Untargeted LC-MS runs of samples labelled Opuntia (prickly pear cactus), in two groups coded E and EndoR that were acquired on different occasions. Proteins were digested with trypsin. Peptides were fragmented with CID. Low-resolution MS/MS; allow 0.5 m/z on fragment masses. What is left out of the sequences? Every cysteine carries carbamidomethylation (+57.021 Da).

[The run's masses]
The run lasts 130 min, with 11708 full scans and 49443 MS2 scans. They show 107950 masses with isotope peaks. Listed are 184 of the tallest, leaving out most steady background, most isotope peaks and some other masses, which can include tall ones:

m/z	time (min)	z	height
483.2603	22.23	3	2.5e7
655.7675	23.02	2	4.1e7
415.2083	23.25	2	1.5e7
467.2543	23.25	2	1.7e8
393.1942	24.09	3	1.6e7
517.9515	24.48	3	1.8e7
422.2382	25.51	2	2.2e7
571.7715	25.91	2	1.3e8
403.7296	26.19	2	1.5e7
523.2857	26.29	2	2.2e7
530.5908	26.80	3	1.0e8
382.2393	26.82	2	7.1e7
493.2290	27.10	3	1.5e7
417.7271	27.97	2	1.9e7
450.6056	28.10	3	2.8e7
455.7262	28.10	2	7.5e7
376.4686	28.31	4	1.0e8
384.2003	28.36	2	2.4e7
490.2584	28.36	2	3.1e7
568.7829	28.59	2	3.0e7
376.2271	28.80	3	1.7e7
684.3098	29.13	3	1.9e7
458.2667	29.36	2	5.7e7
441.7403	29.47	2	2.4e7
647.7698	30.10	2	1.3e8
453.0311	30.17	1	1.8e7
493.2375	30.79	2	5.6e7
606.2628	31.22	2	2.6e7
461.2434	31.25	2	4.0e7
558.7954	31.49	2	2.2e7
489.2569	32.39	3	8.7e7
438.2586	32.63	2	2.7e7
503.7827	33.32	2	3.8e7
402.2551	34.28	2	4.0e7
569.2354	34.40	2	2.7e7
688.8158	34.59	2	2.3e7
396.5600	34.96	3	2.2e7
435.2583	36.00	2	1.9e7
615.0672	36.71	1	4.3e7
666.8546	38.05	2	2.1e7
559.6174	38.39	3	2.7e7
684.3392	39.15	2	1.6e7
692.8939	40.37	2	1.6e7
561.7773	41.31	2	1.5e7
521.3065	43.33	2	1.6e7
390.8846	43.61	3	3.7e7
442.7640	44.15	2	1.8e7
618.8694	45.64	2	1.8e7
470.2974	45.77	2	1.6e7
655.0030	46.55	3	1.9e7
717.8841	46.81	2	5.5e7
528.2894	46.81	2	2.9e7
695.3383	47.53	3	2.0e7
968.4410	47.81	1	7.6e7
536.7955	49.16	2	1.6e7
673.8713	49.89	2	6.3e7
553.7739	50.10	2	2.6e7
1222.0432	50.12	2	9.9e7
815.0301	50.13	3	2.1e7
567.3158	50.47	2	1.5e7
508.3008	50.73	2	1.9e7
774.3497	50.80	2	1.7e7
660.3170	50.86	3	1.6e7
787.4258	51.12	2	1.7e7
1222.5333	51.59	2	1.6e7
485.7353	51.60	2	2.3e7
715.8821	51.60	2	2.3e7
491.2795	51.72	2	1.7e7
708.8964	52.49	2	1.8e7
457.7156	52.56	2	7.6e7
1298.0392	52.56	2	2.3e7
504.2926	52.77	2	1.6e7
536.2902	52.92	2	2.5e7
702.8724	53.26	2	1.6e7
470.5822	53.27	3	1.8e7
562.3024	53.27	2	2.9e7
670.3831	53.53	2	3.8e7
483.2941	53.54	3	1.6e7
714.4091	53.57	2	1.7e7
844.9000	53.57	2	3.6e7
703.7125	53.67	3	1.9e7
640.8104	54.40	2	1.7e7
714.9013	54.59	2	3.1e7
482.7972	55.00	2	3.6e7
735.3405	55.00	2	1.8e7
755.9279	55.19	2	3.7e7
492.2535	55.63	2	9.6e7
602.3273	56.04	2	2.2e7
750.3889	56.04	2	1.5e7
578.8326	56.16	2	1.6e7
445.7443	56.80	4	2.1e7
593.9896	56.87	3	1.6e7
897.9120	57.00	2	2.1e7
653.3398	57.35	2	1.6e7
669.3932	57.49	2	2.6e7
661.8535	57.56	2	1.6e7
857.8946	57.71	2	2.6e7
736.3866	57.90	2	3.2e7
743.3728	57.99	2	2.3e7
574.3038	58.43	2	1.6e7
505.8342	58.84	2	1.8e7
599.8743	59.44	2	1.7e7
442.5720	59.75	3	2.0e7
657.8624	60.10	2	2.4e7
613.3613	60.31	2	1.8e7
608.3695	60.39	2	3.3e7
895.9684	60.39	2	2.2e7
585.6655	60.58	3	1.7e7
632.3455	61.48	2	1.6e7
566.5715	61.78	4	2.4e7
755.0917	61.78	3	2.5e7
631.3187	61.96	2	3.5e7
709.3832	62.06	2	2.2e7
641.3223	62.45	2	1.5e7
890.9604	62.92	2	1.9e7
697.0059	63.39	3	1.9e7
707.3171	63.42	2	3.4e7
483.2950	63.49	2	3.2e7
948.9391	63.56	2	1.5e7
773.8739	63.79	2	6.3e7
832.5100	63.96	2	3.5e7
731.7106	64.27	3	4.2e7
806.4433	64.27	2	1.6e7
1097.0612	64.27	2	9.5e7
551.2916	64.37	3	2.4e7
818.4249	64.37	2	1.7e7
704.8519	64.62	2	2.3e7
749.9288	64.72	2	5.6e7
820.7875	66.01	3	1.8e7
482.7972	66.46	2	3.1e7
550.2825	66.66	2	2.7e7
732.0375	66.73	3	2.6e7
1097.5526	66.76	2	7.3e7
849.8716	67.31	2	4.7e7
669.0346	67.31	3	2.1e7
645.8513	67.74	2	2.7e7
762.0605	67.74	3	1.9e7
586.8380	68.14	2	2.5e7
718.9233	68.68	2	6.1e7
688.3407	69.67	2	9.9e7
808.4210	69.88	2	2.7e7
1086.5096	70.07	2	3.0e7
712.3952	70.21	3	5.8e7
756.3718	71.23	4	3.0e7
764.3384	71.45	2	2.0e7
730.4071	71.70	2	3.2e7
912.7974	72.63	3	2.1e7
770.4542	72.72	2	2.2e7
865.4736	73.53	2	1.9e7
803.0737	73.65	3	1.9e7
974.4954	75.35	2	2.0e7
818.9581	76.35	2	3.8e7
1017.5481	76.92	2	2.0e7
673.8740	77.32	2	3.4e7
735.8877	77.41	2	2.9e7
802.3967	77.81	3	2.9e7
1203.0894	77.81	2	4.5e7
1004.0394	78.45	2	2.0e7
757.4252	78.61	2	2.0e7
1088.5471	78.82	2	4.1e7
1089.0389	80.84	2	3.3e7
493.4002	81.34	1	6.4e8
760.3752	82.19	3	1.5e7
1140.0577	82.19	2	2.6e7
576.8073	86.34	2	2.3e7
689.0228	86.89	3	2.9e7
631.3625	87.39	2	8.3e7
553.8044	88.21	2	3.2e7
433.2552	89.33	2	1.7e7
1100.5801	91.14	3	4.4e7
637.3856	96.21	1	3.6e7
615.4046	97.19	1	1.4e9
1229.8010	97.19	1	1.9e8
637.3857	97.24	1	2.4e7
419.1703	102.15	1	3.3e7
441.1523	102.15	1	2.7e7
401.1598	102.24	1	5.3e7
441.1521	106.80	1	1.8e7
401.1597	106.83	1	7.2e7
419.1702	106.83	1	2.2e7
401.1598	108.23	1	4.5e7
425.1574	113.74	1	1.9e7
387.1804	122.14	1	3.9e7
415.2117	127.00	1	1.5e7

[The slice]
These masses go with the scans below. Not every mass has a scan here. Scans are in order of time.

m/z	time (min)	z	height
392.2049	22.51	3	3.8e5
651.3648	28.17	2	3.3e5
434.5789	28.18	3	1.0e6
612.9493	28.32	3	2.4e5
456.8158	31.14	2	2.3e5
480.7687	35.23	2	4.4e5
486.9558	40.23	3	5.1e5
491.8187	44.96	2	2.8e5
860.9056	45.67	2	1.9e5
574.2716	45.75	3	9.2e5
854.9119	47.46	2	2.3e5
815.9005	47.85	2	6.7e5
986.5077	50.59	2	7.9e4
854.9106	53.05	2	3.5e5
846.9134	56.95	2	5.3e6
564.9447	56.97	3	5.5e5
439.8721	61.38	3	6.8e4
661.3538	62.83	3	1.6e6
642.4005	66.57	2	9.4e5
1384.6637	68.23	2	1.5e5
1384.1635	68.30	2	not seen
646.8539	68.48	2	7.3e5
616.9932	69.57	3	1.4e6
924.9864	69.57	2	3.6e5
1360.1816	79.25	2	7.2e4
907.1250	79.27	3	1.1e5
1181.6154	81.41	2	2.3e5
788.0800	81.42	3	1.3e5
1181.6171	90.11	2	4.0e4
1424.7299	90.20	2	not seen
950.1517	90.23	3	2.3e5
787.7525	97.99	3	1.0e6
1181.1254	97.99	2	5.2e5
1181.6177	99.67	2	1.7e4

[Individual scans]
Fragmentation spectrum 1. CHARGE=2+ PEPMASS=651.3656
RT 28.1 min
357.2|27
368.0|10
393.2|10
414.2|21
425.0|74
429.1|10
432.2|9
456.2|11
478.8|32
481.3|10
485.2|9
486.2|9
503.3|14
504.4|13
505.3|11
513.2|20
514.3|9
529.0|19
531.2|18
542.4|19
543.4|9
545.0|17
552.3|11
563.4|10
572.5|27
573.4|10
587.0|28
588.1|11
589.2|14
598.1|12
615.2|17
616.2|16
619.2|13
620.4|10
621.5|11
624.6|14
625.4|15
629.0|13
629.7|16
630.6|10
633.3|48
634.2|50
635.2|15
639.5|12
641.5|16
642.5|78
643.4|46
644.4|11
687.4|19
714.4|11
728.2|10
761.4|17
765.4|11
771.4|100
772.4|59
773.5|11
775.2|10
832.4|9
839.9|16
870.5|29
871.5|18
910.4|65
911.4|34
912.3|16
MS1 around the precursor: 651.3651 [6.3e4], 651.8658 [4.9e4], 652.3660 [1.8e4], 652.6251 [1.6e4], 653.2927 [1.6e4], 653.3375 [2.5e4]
ID: TGSWVGATGKPLK (very strong)
Peak identities: 357.2 (y(3)+) | 414.2 (b(4)-H2O+) | 432.2 (b(4)+) | 485.2 (y(4)+) | 503.3 (a(5)+) | 513.2 (b(5)-H2O+) | 514.3 (b(5)-H2O+ iso1) | 531.2 (b(5)+) | 542.4 (y(5)+) | 543.4 (y(5)+ iso1) | 625.4 (y(6)-H2O+) | 642.5 (precursor-H2O++) | 643.4 (y(6)+) | 644.4 (y(6)+ iso1) | 714.4 (y(7)+) | 771.4 (y(8)+) | 772.4 (y(8)+ iso1) | 870.5 (y(9)+) | 871.5 (y(9)+ iso1)

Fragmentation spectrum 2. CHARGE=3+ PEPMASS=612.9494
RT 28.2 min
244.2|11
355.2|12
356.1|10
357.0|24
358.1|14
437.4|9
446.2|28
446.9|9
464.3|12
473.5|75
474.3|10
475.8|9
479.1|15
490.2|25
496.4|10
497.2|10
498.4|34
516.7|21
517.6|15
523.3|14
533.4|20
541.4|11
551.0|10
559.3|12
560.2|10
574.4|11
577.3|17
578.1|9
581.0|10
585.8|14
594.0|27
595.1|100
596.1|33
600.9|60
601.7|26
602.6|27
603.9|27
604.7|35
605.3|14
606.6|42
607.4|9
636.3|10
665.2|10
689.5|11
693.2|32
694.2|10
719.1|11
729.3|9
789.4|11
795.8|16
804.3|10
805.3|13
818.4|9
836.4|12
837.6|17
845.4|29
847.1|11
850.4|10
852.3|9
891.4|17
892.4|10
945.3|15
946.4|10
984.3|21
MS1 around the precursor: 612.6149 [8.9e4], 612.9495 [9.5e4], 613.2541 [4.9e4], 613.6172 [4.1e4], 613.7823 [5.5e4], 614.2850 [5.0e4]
ID: HLSSTYDSPETQDDIK selected as M+1 (moderate)
Peak identities: 446.2 (b(8)++) | 473.5 (y(8)++) | 490.2 (y(4)+) | 516.7 (y(9)++) | 559.3 (b(10)++) | 574.4 (y(10)++) | 600.9 (b(11)-H2O++) | 606.6 (precursor-H2O+++) | 719.1 (y(6)+) | 804.3 (b(7)+) | 845.4 (b(15)++) | 891.4 (b(8)+) | 892.4 (b(8)+ iso1) | 945.3 (y(8)+) | 946.4 (y(8)+ iso1)

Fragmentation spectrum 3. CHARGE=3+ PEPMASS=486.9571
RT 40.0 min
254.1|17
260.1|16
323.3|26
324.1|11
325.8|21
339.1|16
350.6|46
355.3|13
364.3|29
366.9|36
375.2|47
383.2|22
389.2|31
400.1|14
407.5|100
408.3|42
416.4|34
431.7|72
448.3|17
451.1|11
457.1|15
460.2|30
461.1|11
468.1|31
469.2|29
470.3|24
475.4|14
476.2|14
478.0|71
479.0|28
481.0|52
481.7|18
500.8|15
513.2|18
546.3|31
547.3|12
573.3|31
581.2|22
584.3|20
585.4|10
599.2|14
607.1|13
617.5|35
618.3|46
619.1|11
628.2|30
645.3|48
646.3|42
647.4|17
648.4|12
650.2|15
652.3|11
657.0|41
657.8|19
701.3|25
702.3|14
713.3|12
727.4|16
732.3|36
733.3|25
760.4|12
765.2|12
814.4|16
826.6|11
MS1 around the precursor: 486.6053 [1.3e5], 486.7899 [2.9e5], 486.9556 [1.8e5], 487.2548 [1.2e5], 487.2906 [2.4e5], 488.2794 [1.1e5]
ID: KVGETLVSVSNVVK (moderate)
Peak identities: 364.3 (b(7)++) | 366.9 (y(7)++) | 416.4 (y(8)++) | 457.1 (b(9)++) | 481.0 (precursor-H2O+++) | 500.8 (b(10)++) | 546.3 (y(5)+) | 547.3 (y(5)+ iso1) | 628.2 (b(6)+) | 645.3 (y(6)+) | 657.0 (b(13)++) | 727.4 (b(7)+) | 732.3 (y(7)+) | 814.4 (b(8)+)

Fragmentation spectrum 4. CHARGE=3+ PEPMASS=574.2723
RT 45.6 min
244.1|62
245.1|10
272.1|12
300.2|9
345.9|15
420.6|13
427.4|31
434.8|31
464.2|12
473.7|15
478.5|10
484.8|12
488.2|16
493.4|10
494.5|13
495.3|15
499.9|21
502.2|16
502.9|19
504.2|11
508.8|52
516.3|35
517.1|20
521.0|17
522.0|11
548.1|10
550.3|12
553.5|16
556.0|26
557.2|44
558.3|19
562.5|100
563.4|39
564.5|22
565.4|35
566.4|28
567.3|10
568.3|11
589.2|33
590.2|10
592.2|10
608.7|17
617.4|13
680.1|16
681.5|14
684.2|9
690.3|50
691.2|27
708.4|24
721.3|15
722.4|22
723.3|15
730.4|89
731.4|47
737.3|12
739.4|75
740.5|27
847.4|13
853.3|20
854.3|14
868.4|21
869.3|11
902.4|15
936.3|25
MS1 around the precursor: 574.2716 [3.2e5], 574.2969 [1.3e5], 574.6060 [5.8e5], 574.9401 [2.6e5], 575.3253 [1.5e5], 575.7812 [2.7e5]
ID: VSHGWLGMYTTQ[+0.9840]DPK (strong)
Peak identities: 244.1 (y(2)+) | 427.4 (y(7)++) | 434.8 (b(8)++) | 488.2 (y(4)+) | 516.3 (b(9)++) | 589.2 (y(5)+) | 590.2 (y(5)+ iso1) | 617.4 (b(11)++) | 690.3 (y(6)+) | 691.2 (y(6)+ iso1) | 730.4 (b(13)-H2O++) | 737.3 (b(7)+) | 739.4 (b(13)++) | 853.3 (y(7)+) | 868.4 (b(8)+) | 869.3 (b(8)+ iso1)

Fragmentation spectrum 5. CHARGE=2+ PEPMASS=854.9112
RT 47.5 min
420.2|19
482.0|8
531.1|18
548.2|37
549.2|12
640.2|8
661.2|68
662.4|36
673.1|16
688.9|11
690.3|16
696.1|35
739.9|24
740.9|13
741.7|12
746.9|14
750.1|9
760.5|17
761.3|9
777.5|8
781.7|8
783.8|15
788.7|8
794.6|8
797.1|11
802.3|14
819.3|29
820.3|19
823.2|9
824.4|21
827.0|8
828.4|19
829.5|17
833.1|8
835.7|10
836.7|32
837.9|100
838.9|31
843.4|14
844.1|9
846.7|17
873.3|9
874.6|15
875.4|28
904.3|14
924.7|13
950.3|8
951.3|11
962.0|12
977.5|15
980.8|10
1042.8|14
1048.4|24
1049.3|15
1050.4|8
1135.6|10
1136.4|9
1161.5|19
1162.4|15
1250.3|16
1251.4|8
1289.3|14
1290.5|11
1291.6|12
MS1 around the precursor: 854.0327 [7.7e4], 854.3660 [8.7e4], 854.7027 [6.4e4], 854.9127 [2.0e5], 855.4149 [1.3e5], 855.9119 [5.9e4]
ID: VMVEDDM[+15.9949]LVIQGESK (very strong)
Peak identities: 420.2 (y(4)+) | 548.2 (y(5)+) | 549.2 (y(5)+ iso1) | 661.2 (y(6)+) | 662.4 (y(6)+ iso1) | 690.3 (y(12)++) | 739.9 (y(13)++) | 760.5 (y(7)+) | 761.3 (y(7)+ iso1) | 873.3 (y(8)+) | 1048.4 (b(9)+) | 1049.3 (b(9)+ iso1) | 1135.6 (y(10)+) | 1136.4 (y(10)+ iso1) | 1161.5 (b(10)+) | 1162.4 (b(10)+ iso1) | 1250.3 (y(11)+) | 1251.4 (y(11)+ iso1)

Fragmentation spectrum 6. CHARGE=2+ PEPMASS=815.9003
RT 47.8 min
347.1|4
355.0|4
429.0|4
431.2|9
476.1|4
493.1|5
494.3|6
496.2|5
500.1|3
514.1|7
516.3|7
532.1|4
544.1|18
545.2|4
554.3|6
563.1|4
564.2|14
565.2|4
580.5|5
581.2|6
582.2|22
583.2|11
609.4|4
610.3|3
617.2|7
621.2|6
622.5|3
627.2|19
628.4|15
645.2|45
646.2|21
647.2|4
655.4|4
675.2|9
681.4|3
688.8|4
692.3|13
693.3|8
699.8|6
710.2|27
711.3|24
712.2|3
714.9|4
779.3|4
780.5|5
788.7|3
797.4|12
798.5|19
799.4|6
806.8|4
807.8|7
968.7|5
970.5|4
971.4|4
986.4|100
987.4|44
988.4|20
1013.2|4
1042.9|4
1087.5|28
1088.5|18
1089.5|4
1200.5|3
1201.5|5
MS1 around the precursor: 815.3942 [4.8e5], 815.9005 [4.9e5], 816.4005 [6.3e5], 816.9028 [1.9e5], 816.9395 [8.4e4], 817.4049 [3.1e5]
ID: SDLDLTPSNDGEVIR (strong)
Peak identities: 431.2 (b(4)+) | 544.1 (b(5)+) | 545.2 (b(5)+ iso1) | 617.2 (a(6)+) | 627.2 (b(6)-H2O+) | 645.2 (b(6)+) | 646.2 (b(6)+ iso1) | 986.4 (y(9)+) | 987.4 (y(9)+ iso1) | 1087.5 (y(10)+) | 1088.5 (y(10)+ iso1) | 1200.5 (y(11)+)

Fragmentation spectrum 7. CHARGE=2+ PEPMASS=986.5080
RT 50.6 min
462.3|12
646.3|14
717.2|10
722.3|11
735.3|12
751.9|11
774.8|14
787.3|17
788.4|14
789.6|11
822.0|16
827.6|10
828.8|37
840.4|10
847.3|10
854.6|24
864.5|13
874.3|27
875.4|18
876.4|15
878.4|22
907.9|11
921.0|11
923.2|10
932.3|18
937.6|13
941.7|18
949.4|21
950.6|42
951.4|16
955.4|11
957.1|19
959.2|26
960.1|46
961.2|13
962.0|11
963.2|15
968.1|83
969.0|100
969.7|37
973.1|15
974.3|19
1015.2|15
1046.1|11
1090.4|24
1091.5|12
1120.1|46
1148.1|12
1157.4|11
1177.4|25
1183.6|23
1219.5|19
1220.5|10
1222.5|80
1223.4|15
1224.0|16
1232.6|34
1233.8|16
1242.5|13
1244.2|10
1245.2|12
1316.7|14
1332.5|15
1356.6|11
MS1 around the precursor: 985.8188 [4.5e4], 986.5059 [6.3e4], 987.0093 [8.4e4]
ID: ITGNGPVLESESPIDSSIR selected as M+1 (moderate)
Peak identities: 462.3 (y(4)+) | 735.3 (b(8)-NH3+) | 787.3 (y(7)+) | 874.3 (y(8)+) | 875.4 (y(8)+ iso1) | 1090.4 (y(10)+) | 1091.5 (y(10)+ iso1) | 1219.5 (y(11)+) | 1220.5 (y(11)+ iso1) | 1332.5 (y(12)+)

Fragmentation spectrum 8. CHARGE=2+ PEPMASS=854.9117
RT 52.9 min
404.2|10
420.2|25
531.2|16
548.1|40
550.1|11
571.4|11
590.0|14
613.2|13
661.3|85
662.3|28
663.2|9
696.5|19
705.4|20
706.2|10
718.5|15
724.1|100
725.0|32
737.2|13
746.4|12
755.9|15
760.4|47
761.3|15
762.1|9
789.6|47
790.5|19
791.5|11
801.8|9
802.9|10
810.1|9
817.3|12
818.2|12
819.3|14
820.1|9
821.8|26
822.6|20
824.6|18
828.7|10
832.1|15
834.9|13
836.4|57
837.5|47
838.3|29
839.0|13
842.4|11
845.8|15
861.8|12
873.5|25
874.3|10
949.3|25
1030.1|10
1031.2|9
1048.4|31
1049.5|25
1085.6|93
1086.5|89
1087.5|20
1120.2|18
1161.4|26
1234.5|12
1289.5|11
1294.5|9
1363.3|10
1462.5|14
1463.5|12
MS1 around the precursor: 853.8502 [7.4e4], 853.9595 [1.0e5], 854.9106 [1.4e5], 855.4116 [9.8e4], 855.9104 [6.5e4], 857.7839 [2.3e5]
The same precursor as scan 5, but 5 min later. A modification may sit on another residue here, which would move the fragments between the two sites. Recurring here: scan 5's b(9)+, b(10)+, y(4)+, y(5)+, y(6)+, y(7)+ and y(8)+.
ID: VM[+15.9949]VEDDMLVIQGESK (very strong)
Peak identities: 420.2 (y(4)+) | 531.2 (y(5)-NH3+) | 548.1 (y(5)+) | 661.3 (y(6)+) | 662.3 (y(6)+ iso1) | 705.4 (b(6)+) | 706.2 (b(6)+ iso1) | 760.4 (y(7)+) | 761.3 (y(7)+ iso1) | 836.4 (b(7)+) | 845.8 (precursor-H2O++) | 873.5 (y(8)+) | 874.3 (y(8)+ iso1) | 949.3 (b(8)+) | 1048.4 (b(9)+) | 1049.5 (b(9)+ iso1) | 1161.4 (b(10)+) | 1234.5 (y(11)+) | 1289.5 (b(11)+)

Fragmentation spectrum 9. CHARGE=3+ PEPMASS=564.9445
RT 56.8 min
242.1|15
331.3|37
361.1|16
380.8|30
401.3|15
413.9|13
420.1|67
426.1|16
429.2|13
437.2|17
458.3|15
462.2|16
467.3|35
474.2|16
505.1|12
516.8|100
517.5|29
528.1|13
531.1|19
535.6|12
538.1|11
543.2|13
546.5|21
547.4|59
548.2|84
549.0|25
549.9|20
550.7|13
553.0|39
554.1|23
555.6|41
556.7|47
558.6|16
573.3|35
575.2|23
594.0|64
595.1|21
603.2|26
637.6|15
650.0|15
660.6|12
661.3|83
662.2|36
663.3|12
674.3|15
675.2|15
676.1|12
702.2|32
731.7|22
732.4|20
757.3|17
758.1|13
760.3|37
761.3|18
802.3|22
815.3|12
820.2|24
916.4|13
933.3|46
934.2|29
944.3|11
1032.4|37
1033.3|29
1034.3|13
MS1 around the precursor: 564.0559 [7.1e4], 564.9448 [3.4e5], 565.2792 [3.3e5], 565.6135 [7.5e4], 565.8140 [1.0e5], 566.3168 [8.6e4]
Against scan 5, this peptide measures about 16.00 Da lighter. Recurring here: that scan's y(4)+, y(5)+, y(6)+ and y(7)+. Moved by the same mass: scan 5's b(9)+ to 1032.4.
ID: VMVEDDMLVIQGESK (strong)
Peak identities: 331.3 (y(6)++) | 380.8 (y(7)++) | 420.1 (y(4)+) | 437.2 (y(8)++) | 458.3 (b(8)-H2O++) | 467.3 (b(8)++) | 516.8 (b(9)++) | 548.2 (y(5)+) | 549.0 (y(5)+ iso1) | 573.3 (b(10)++) | 661.3 (y(6)+) | 662.2 (y(6)+ iso1) | 760.3 (y(7)+) | 761.3 (y(7)+ iso1) | 820.2 (b(7)+) | 933.3 (b(8)+) | 934.2 (b(8)+ iso1) | 1032.4 (b(9)+) | 1033.3 (b(9)+ iso1)

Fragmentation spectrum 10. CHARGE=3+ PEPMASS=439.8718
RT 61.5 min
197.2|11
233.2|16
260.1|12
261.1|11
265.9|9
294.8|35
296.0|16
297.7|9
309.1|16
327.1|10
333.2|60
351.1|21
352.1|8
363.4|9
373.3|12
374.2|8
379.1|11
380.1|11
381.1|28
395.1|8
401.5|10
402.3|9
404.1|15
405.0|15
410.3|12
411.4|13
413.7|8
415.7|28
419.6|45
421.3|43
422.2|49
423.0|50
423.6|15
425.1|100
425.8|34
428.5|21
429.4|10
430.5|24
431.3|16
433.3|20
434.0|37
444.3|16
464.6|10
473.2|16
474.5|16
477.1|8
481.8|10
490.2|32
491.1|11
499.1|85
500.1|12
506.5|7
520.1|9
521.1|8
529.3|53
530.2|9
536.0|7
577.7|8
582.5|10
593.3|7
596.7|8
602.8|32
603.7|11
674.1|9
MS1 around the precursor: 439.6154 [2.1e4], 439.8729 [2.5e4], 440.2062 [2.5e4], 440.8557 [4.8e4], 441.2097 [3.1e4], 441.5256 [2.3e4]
ID: none found

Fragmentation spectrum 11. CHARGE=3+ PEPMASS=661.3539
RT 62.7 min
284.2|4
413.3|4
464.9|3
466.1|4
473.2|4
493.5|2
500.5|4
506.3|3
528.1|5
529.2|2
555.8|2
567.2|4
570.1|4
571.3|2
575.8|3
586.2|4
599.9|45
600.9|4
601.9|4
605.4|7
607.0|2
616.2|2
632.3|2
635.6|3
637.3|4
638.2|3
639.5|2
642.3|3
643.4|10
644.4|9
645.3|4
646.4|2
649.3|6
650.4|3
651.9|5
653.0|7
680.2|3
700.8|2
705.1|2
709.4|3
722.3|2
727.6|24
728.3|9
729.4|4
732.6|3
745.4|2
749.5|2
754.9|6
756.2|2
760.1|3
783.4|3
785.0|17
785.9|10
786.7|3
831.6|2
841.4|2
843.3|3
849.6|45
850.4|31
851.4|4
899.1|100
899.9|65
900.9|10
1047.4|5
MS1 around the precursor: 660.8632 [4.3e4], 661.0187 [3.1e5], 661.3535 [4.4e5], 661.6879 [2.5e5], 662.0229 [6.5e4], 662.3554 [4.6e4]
ID: ALVEDPAFRPYVELYAK selected as M+1 (very strong)
Peak identities: 284.2 (b(3)+) | 413.3 (b(4)+) | 528.1 (b(5)+) | 529.2 (b(5)+ iso1) | 599.9 (y(15)+++) | 605.4 (y(5)-H2O+) | 643.4 (y(10)++) | 727.6 (y(12)++) | 785.0 (y(13)++) | 843.3 (b(8)+) | 849.6 (y(14)++) | 899.1 (y(15)++)

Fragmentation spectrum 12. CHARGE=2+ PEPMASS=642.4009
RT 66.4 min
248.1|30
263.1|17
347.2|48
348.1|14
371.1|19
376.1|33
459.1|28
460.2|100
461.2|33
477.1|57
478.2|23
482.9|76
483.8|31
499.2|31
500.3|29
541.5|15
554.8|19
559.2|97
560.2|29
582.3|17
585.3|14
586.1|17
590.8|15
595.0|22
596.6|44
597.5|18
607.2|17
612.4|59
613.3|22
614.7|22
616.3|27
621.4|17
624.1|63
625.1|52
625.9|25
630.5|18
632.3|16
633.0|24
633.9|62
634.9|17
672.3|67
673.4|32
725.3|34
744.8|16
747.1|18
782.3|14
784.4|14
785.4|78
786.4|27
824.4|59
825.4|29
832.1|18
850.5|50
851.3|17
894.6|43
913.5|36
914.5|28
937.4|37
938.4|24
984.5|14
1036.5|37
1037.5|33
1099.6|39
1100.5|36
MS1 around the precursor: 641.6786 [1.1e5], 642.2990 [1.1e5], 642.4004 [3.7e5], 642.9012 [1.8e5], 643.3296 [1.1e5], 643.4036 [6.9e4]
ID: LADAQLLVLVTK (very strong)
Peak identities: 248.1 (y(2)+) | 347.2 (y(3)+) | 371.1 (b(4)+) | 460.2 (y(4)+) | 461.2 (y(4)+ iso1) | 499.2 (b(5)+) | 559.2 (y(5)+) | 560.2 (y(5)+ iso1) | 586.1 (y(11)++) | 612.4 (b(6)+) | 613.3 (b(6)+ iso1) | 672.3 (y(6)+) | 673.4 (y(6)+ iso1) | 725.3 (b(7)+) | 785.4 (y(7)+) | 786.4 (y(7)+ iso1) | 824.4 (b(8)+) | 825.4 (b(8)+ iso1) | 913.5 (y(8)+) | 937.4 (b(9)+) | 938.4 (b(9)+ iso1) | 984.5 (y(9)+) | 1036.5 (b(10)+) | 1099.6 (y(10)+)

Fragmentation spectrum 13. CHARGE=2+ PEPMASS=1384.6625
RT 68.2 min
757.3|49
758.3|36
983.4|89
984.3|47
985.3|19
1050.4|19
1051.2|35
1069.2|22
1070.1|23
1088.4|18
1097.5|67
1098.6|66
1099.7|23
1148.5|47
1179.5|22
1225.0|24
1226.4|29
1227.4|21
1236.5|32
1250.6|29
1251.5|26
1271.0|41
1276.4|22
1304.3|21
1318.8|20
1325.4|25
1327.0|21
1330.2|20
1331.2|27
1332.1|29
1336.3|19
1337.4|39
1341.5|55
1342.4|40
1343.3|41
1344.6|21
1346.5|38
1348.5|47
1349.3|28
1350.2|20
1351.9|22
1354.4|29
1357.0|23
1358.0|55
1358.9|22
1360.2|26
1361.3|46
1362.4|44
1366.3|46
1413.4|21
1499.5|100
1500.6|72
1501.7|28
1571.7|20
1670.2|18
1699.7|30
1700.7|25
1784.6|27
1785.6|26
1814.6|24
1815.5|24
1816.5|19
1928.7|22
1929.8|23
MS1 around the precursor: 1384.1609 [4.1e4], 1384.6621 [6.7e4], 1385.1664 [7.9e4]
ID: NLEDGTPIIDSISADENPEPVDAVEK selected as M+1 (weak); or NLEDGTPIIDSISADEN[+0.9840]PEPVDAVEK (very weak)
Peak identities, taking the likeliest candidate: 757.3 (y(7)+) | 983.4 (y(9)+) | 984.3 (y(9)+ iso1) | 1050.4 (b(10)-H2O+) | 1097.5 (y(10)+) | 1148.5 (y(22)++) | 1226.4 (y(11)+) | 1227.4 (y(11)+ iso1) | 1250.6 (b(12)-H2O+) | 1271.0 (y(24)++) | 1327.0 (y(25)++) | 1341.5 (y(12)+) | 1342.4 (y(12)+ iso1) | 1499.5 (y(14)+) | 1500.6 (y(14)+ iso1) | 1699.7 (y(16)+) | 1700.7 (y(16)+ iso1) | 1784.6 (b(17)+) | 1785.6 (b(17)+ iso1)

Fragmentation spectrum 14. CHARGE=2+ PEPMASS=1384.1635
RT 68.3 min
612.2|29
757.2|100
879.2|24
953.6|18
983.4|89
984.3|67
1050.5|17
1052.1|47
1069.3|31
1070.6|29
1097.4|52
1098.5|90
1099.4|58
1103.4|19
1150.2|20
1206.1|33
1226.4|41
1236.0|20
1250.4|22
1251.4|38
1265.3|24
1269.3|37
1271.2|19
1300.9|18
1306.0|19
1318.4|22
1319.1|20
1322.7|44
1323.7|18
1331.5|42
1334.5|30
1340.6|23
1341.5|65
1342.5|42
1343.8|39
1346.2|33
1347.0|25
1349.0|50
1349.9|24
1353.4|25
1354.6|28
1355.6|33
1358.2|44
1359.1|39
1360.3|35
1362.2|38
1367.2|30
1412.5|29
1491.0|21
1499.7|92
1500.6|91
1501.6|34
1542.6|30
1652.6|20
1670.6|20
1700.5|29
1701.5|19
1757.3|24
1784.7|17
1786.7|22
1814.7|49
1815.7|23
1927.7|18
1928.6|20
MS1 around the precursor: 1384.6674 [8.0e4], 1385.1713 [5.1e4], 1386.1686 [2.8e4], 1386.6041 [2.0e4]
ID: NLEDGTPIIDSISADENPEPVDAVEK (strong)
Peak identities: 612.2 (b(6)-H2O+) | 757.2 (y(7)+) | 983.4 (y(9)+) | 984.3 (y(9)+ iso1) | 1069.3 (y(20)++) | 1097.4 (y(10)+) | 1206.1 (y(23)++) | 1226.4 (y(11)+) | 1250.4 (b(12)-H2O+) | 1251.4 (b(12)-NH3+) | 1341.5 (y(12)+) | 1342.5 (y(12)+ iso1) | 1355.6 (b(13)+) | 1412.5 (y(13)+) | 1499.7 (y(14)+) | 1500.6 (y(14)+ iso1) | 1652.6 (b(16)-H2O+) | 1670.6 (b(16)+) | 1784.7 (b(17)+) | 1814.7 (y(17)+) | 1815.7 (y(17)+ iso1) | 1927.7 (y(18)+) | 1928.6 (y(18)+ iso1)

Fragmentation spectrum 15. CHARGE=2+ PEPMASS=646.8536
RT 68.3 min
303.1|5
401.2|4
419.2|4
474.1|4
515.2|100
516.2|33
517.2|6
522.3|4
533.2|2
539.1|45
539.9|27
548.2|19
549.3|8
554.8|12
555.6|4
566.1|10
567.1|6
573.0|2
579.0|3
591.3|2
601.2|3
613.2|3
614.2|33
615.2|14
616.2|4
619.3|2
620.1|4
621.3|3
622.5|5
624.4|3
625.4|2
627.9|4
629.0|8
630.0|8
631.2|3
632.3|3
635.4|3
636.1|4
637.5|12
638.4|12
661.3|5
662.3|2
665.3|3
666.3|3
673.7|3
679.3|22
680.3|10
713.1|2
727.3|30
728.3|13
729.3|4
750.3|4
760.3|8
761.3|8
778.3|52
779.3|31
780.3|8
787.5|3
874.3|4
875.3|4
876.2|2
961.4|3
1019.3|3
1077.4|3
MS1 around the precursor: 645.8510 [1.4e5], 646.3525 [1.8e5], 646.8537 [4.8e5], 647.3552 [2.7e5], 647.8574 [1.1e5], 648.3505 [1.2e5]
ID: AIFSFIVPDQR (very strong)
Peak identities: 303.1 (y(2)+) | 419.2 (b(4)+) | 515.2 (y(4)+) | 516.2 (y(4)+ iso1) | 548.2 (b(5)-H2O+) | 549.3 (b(5)-H2O+ iso1) | 554.8 (y(9)++) | 566.1 (b(5)+) | 614.2 (y(5)+) | 615.2 (y(5)+ iso1) | 661.3 (b(6)-H2O+) | 662.3 (b(6)-H2O+ iso1) | 679.3 (b(6)+) | 680.3 (b(6)+ iso1) | 727.3 (y(6)+) | 728.3 (y(6)+ iso1) | 750.3 (a(7)+) | 760.3 (b(7)-H2O+) | 761.3 (b(7)-NH3+) | 778.3 (b(7)+) | 779.3 (b(7)+ iso1) | 874.3 (y(7)+) | 961.4 (y(8)+)

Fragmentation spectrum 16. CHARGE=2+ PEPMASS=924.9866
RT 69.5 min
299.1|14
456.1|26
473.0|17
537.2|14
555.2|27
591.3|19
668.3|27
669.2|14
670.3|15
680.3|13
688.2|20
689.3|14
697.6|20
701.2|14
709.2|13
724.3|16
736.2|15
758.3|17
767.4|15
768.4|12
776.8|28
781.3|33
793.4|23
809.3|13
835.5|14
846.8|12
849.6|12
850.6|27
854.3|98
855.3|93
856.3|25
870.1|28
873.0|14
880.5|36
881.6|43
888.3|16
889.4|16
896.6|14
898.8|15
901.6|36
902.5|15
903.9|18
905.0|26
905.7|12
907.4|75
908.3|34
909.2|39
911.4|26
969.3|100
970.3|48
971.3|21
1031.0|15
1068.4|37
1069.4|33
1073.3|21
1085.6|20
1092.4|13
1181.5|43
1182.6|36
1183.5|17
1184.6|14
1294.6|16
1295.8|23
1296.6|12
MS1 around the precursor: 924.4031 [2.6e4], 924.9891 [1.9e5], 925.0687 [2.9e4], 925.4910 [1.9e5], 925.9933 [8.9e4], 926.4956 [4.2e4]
ID: YYEVILVDPFHNAIR (very strong)
Peak identities: 299.1 (a(2)+) | 456.1 (b(3)+) | 473.0 (y(4)+) | 537.2 (b(4)-H2O+) | 555.2 (b(4)+) | 591.3 (y(10)++) | 668.3 (b(5)+) | 669.2 (b(5)+ iso1) | 781.3 (b(6)+) | 854.3 (y(7)+) | 880.5 (b(7)+) | 969.3 (y(8)+) | 970.3 (y(8)+ iso1) | 1068.4 (y(9)+) | 1092.4 (b(9)+) | 1181.5 (y(10)+) | 1182.6 (y(10)+ iso1) | 1294.6 (y(11)+)

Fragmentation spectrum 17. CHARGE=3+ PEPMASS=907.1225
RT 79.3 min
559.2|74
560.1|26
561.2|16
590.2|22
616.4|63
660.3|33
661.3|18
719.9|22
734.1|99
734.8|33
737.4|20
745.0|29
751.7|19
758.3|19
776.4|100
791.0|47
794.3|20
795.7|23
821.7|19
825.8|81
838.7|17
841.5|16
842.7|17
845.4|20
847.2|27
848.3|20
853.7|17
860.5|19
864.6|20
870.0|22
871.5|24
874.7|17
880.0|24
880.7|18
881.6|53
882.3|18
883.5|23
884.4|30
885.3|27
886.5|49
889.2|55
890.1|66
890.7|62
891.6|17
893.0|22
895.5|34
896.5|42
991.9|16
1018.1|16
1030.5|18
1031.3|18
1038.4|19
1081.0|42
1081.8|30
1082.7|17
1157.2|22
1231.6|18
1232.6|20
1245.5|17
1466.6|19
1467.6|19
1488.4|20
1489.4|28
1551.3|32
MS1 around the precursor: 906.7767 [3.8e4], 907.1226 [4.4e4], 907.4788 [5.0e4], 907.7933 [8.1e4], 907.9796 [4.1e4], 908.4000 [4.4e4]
ID: QVLAPEVDWTYGEPTEMLTPITTK (strong)
Peak identities: 559.2 (y(5)+) | 560.1 (y(5)+ iso1) | 616.4 (y(11)++) | 660.3 (y(6)+) | 661.3 (y(6)+ iso1) | 737.4 (b(7)+) | 745.0 (b(13)++) | 791.0 (y(14)++) | 841.5 (y(15)++) | 991.9 (y(17)++) | 1030.5 (b(18)++) | 1038.4 (b(9)+) | 1081.0 (b(19)++) | 1231.6 (y(11)+)

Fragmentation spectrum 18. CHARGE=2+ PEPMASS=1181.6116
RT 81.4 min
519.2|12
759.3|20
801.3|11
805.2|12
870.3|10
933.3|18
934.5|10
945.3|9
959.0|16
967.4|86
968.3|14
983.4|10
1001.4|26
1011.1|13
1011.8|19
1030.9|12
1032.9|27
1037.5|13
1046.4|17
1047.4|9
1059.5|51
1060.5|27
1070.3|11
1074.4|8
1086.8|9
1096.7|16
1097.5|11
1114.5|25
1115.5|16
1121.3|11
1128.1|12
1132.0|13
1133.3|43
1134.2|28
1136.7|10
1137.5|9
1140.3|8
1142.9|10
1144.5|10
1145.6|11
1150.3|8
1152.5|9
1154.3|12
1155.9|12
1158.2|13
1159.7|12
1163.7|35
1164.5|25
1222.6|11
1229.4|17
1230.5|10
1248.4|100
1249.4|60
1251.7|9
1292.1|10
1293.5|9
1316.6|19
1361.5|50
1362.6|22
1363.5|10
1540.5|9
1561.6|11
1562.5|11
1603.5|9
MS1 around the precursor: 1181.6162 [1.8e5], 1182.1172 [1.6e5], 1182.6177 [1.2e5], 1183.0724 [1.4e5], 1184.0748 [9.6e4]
ID: IDLSPFQSLIN[+0.9840]SLQNTASSVAR (strong)
Peak identities: 519.2 (y(5)+) | 801.3 (b(7)+) | 805.2 (y(8)+) | 870.3 (b(8)-H2O+) | 933.3 (y(9)+) | 934.5 (y(9)+ iso1) | 967.4 (y(18)++) | 983.4 (b(9)-H2O+) | 1001.4 (b(9)+) | 1011.1 (y(19)++) | 1046.4 (y(10)+) | 1047.4 (y(10)+ iso1) | 1097.5 (b(10)-NH3+) | 1114.5 (b(10)+) | 1115.5 (b(10)+ iso1) | 1133.3 (y(11)+) | 1134.2 (y(11)+ iso1) | 1229.4 (b(11)+) | 1248.4 (y(12)+) | 1249.4 (y(12)+ iso1) | 1316.6 (b(12)+) | 1361.5 (y(13)+) | 1362.6 (y(13)+ iso1) | 1561.6 (y(15)+) | 1562.5 (y(15)+ iso1)

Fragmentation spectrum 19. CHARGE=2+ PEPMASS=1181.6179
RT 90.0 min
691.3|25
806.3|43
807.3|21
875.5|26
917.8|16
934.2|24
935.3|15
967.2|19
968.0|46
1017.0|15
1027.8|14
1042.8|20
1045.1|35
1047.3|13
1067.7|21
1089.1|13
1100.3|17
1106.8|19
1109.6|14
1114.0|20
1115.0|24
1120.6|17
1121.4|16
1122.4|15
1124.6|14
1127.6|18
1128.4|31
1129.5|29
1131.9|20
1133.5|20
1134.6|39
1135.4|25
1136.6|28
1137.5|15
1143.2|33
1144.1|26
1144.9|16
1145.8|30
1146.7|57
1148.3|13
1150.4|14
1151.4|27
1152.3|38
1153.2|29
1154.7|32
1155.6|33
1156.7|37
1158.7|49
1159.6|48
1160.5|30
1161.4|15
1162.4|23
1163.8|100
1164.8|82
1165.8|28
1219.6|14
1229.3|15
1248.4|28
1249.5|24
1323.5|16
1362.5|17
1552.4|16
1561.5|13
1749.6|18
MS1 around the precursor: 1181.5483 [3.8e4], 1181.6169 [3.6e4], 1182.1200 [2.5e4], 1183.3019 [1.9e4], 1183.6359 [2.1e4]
ID: IDLSPFQSLINSLQN[+0.9840]TASSVAR (moderate)
Peak identities: 691.3 (y(7)+) | 806.3 (y(8)+) | 807.3 (y(8)+ iso1) | 934.2 (y(9)+) | 935.3 (y(9)+ iso1) | 1047.3 (y(10)+) | 1067.7 (y(20)++) | 1134.6 (y(11)+) | 1135.4 (y(11)+ iso1) | 1248.4 (y(12)+) | 1249.5 (y(12)+ iso1)

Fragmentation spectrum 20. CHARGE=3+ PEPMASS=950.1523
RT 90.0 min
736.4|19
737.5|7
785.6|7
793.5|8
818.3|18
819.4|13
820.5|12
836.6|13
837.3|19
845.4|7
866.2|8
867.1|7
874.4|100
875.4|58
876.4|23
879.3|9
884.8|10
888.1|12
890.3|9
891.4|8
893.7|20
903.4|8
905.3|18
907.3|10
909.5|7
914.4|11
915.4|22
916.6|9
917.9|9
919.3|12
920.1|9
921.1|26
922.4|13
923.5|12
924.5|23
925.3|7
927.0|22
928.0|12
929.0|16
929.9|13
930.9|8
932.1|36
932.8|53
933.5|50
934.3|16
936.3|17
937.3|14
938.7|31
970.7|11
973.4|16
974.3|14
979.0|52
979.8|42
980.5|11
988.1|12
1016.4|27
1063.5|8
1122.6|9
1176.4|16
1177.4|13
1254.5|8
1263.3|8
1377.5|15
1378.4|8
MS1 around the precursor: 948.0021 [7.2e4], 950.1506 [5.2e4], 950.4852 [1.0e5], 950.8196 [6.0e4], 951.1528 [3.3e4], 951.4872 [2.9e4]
ID: YCPNALVNMISNPVNSTVPIAAEVFK (strong)
Peak identities: 736.4 (y(14)++) | 793.5 (y(15)++) | 818.3 (b(7)+) | 874.4 (y(8)+) | 875.4 (y(8)+ iso1) | 888.1 (b(16)++) | 893.7 (y(17)++) | 932.1 (b(8)+) | 938.7 (b(17)++) | 973.4 (y(9)+) | 979.0 (b(18)-H2O++) | 988.1 (b(18)++) | 1063.5 (b(9)+) | 1176.4 (b(10)+) | 1177.4 (b(10)+ iso1) | 1263.3 (y(24)++ or b(11)+) | 1377.5 (b(12)+) | 1378.4 (b(12)+ iso1)

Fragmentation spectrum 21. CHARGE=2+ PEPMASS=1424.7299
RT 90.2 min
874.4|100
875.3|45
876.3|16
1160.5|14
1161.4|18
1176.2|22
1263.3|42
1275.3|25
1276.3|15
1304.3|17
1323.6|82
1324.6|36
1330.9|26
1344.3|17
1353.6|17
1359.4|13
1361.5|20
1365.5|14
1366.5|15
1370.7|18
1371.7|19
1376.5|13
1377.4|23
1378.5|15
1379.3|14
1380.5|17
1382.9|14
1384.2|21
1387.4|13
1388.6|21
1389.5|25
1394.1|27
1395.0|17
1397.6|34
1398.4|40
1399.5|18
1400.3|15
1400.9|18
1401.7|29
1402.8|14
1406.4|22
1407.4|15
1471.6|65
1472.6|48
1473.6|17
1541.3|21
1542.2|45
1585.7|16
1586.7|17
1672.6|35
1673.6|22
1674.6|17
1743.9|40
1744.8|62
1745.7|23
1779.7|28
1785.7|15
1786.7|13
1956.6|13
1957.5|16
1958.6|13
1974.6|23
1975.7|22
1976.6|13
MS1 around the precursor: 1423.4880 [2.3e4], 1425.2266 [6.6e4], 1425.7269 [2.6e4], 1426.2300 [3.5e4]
The same neutral mass as scan 20, in a different charge state and at about the same time. Shared peaks include scan 20's b(10)+, b(12)+ and y(8)+.
ID: YCPNALVNMISNPVNSTVPIAAEVFK (strong)
Peak identities: 874.4 (y(8)+) | 875.3 (y(8)+ iso1) | 1161.4 (y(11)+) | 1176.2 (b(10)+) | 1263.3 (b(11)+) | 1275.3 (y(12)+) | 1276.3 (y(12)+ iso1) | 1359.4 (b(12)-H2O+) | 1377.4 (b(12)+) | 1378.5 (b(12)+ iso1) | 1471.6 (y(14)+) | 1472.6 (y(14)+ iso1) | 1585.7 (y(15)+) | 1586.7 (y(15)+ iso1) | 1672.6 (y(16)+) | 1673.6 (y(16)+ iso1) | 1785.7 (y(17)+) | 1786.7 (y(17)+ iso1) | 1956.6 (b(18)-H2O+) | 1957.5 (b(18)-H2O+ iso1) | 1974.6 (b(18)+) | 1975.7 (b(18)+ iso1)

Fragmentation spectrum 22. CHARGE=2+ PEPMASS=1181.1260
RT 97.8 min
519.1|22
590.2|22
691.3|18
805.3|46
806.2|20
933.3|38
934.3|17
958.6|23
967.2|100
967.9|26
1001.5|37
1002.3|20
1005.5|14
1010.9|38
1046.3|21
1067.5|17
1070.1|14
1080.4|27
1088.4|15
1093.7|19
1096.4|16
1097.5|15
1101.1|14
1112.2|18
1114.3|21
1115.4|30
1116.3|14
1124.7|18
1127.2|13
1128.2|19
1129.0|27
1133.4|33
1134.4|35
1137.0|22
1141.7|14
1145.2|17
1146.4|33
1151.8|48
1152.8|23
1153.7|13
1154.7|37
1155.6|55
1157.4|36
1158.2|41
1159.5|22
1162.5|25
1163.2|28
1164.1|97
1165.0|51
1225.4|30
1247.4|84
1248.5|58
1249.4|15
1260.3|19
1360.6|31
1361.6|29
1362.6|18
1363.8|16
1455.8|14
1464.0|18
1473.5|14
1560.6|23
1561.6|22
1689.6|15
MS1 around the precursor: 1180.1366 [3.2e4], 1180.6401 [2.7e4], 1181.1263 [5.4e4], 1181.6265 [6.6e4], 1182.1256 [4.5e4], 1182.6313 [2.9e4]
Relative to scan 18, the neutral mass is about 0.97 Da lighter. The peaks in common include that scan's b(10)+, y(5)+, y(8)+, y(9)+, y(10)+, y(11)+, y(18)++ and y(19)++.
ID: IDLSPFQSLINSLQNTASSVAR (very strong)
Peak identities: 519.1 (y(5)+) | 590.2 (y(6)+) | 691.3 (y(7)+) | 805.3 (y(8)+) | 806.2 (y(8)+ iso1) | 933.3 (y(9)+) | 934.3 (y(9)+ iso1) | 967.2 (y(18)++) | 1001.5 (b(9)+) | 1002.3 (b(9)+ iso1) | 1010.9 (y(19)++) | 1046.3 (y(10)+) | 1096.4 (b(10)-H2O+) | 1114.3 (b(10)+) | 1124.7 (y(21)++) | 1133.4 (y(11)+) | 1247.4 (y(12)+) | 1248.5 (y(12)+ iso1) | 1360.6 (y(13)+) | 1361.6 (y(13)+ iso1) | 1560.6 (y(15)+) | 1561.6 (y(15)+ iso1)

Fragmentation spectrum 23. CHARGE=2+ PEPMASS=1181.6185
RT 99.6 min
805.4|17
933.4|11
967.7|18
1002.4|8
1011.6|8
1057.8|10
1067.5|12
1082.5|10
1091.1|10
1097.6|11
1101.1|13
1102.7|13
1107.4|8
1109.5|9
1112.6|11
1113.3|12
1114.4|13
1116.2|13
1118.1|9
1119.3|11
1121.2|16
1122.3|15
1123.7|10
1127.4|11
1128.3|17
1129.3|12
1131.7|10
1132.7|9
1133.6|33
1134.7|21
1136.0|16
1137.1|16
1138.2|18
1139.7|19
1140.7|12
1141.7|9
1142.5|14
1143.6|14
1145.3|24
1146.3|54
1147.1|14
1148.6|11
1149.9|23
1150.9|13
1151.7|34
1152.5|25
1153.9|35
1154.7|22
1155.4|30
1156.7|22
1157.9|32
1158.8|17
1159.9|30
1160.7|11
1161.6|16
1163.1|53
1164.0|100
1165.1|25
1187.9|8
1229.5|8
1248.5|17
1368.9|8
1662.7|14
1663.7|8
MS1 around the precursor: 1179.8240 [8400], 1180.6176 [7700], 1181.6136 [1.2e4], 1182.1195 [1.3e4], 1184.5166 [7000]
The same precursor as scan 18, but 18 min later. Recurring here: that scan's b(11)+, y(8)+, y(9)+, y(11)+, y(12)+ and y(18)++.
ID: IDLSPFQSLIN[+0.9840]SLQNTASSVAR (weak)
Peak identities: 805.4 (y(8)+) | 933.4 (y(9)+) | 967.7 (y(18)++) | 1067.5 (y(20)++) | 1097.6 (b(10)-NH3+) | 1133.6 (y(11)+) | 1134.7 (y(11)+ iso1) | 1229.5 (b(11)+) | 1248.5 (y(12)+)

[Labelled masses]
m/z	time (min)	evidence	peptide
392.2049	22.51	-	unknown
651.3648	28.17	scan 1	TGSWVGATGKPLK
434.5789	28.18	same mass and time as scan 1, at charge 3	TGSWVGATGKPLK
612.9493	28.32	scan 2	HLSSTYDSPETQDDIK selected as M+1 (uncertain)
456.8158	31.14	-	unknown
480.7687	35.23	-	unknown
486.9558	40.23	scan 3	KVGETLVSVSNVVK (uncertain)
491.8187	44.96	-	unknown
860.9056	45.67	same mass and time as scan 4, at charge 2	VSHGWLGMYTTQ[+0.9840]DPK
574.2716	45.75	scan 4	VSHGWLGMYTTQ[+0.9840]DPK
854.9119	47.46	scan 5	VMVEDDM[+15.9949]LVIQGESK
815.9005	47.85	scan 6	SDLDLTPSNDGEVIR
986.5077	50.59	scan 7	ITGNGPVLESESPIDSSIR selected as M+1 (uncertain)
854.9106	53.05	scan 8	VM[+15.9949]VEDDMLVIQGESK
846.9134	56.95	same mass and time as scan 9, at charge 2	VMVEDDMLVIQGESK
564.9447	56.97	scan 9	VMVEDDMLVIQGESK
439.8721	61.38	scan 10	unknown
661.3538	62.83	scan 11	ALVEDPAFRPYVELYAK selected as M+1
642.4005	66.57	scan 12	LADAQLLVLVTK
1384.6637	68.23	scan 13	NLEDGTPIIDSISADENPEPVDAVEK selected as M+1 (uncertain)
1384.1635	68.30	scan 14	NLEDGTPIIDSISADENPEPVDAVEK
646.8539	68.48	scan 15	AIFSFIVPDQR
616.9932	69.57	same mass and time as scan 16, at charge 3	YYEVILVDPFHNAIR
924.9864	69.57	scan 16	YYEVILVDPFHNAIR
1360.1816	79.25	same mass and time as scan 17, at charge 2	QVLAPEVDWTYGEPTEMLTPITTK
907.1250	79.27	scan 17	QVLAPEVDWTYGEPTEMLTPITTK
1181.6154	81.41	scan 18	IDLSPFQSLIN[+0.9840]SLQNTASSVAR
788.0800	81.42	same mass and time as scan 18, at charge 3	IDLSPFQSLIN[+0.9840]SLQNTASSVAR
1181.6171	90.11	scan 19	IDLSPFQSLINSLQN[+0.9840]TASSVAR (uncertain)
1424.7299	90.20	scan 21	YCPNALVNMISNPVNSTVPIAAEVFK
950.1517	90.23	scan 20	YCPNALVNMISNPVNSTVPIAAEVFK
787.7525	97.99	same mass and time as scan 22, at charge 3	IDLSPFQSLINSLQNTASSVAR
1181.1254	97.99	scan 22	IDLSPFQSLINSLQNTASSVAR
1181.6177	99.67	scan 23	IDLSPFQSLIN[+0.9840]SLQNTASSVAR (uncertain)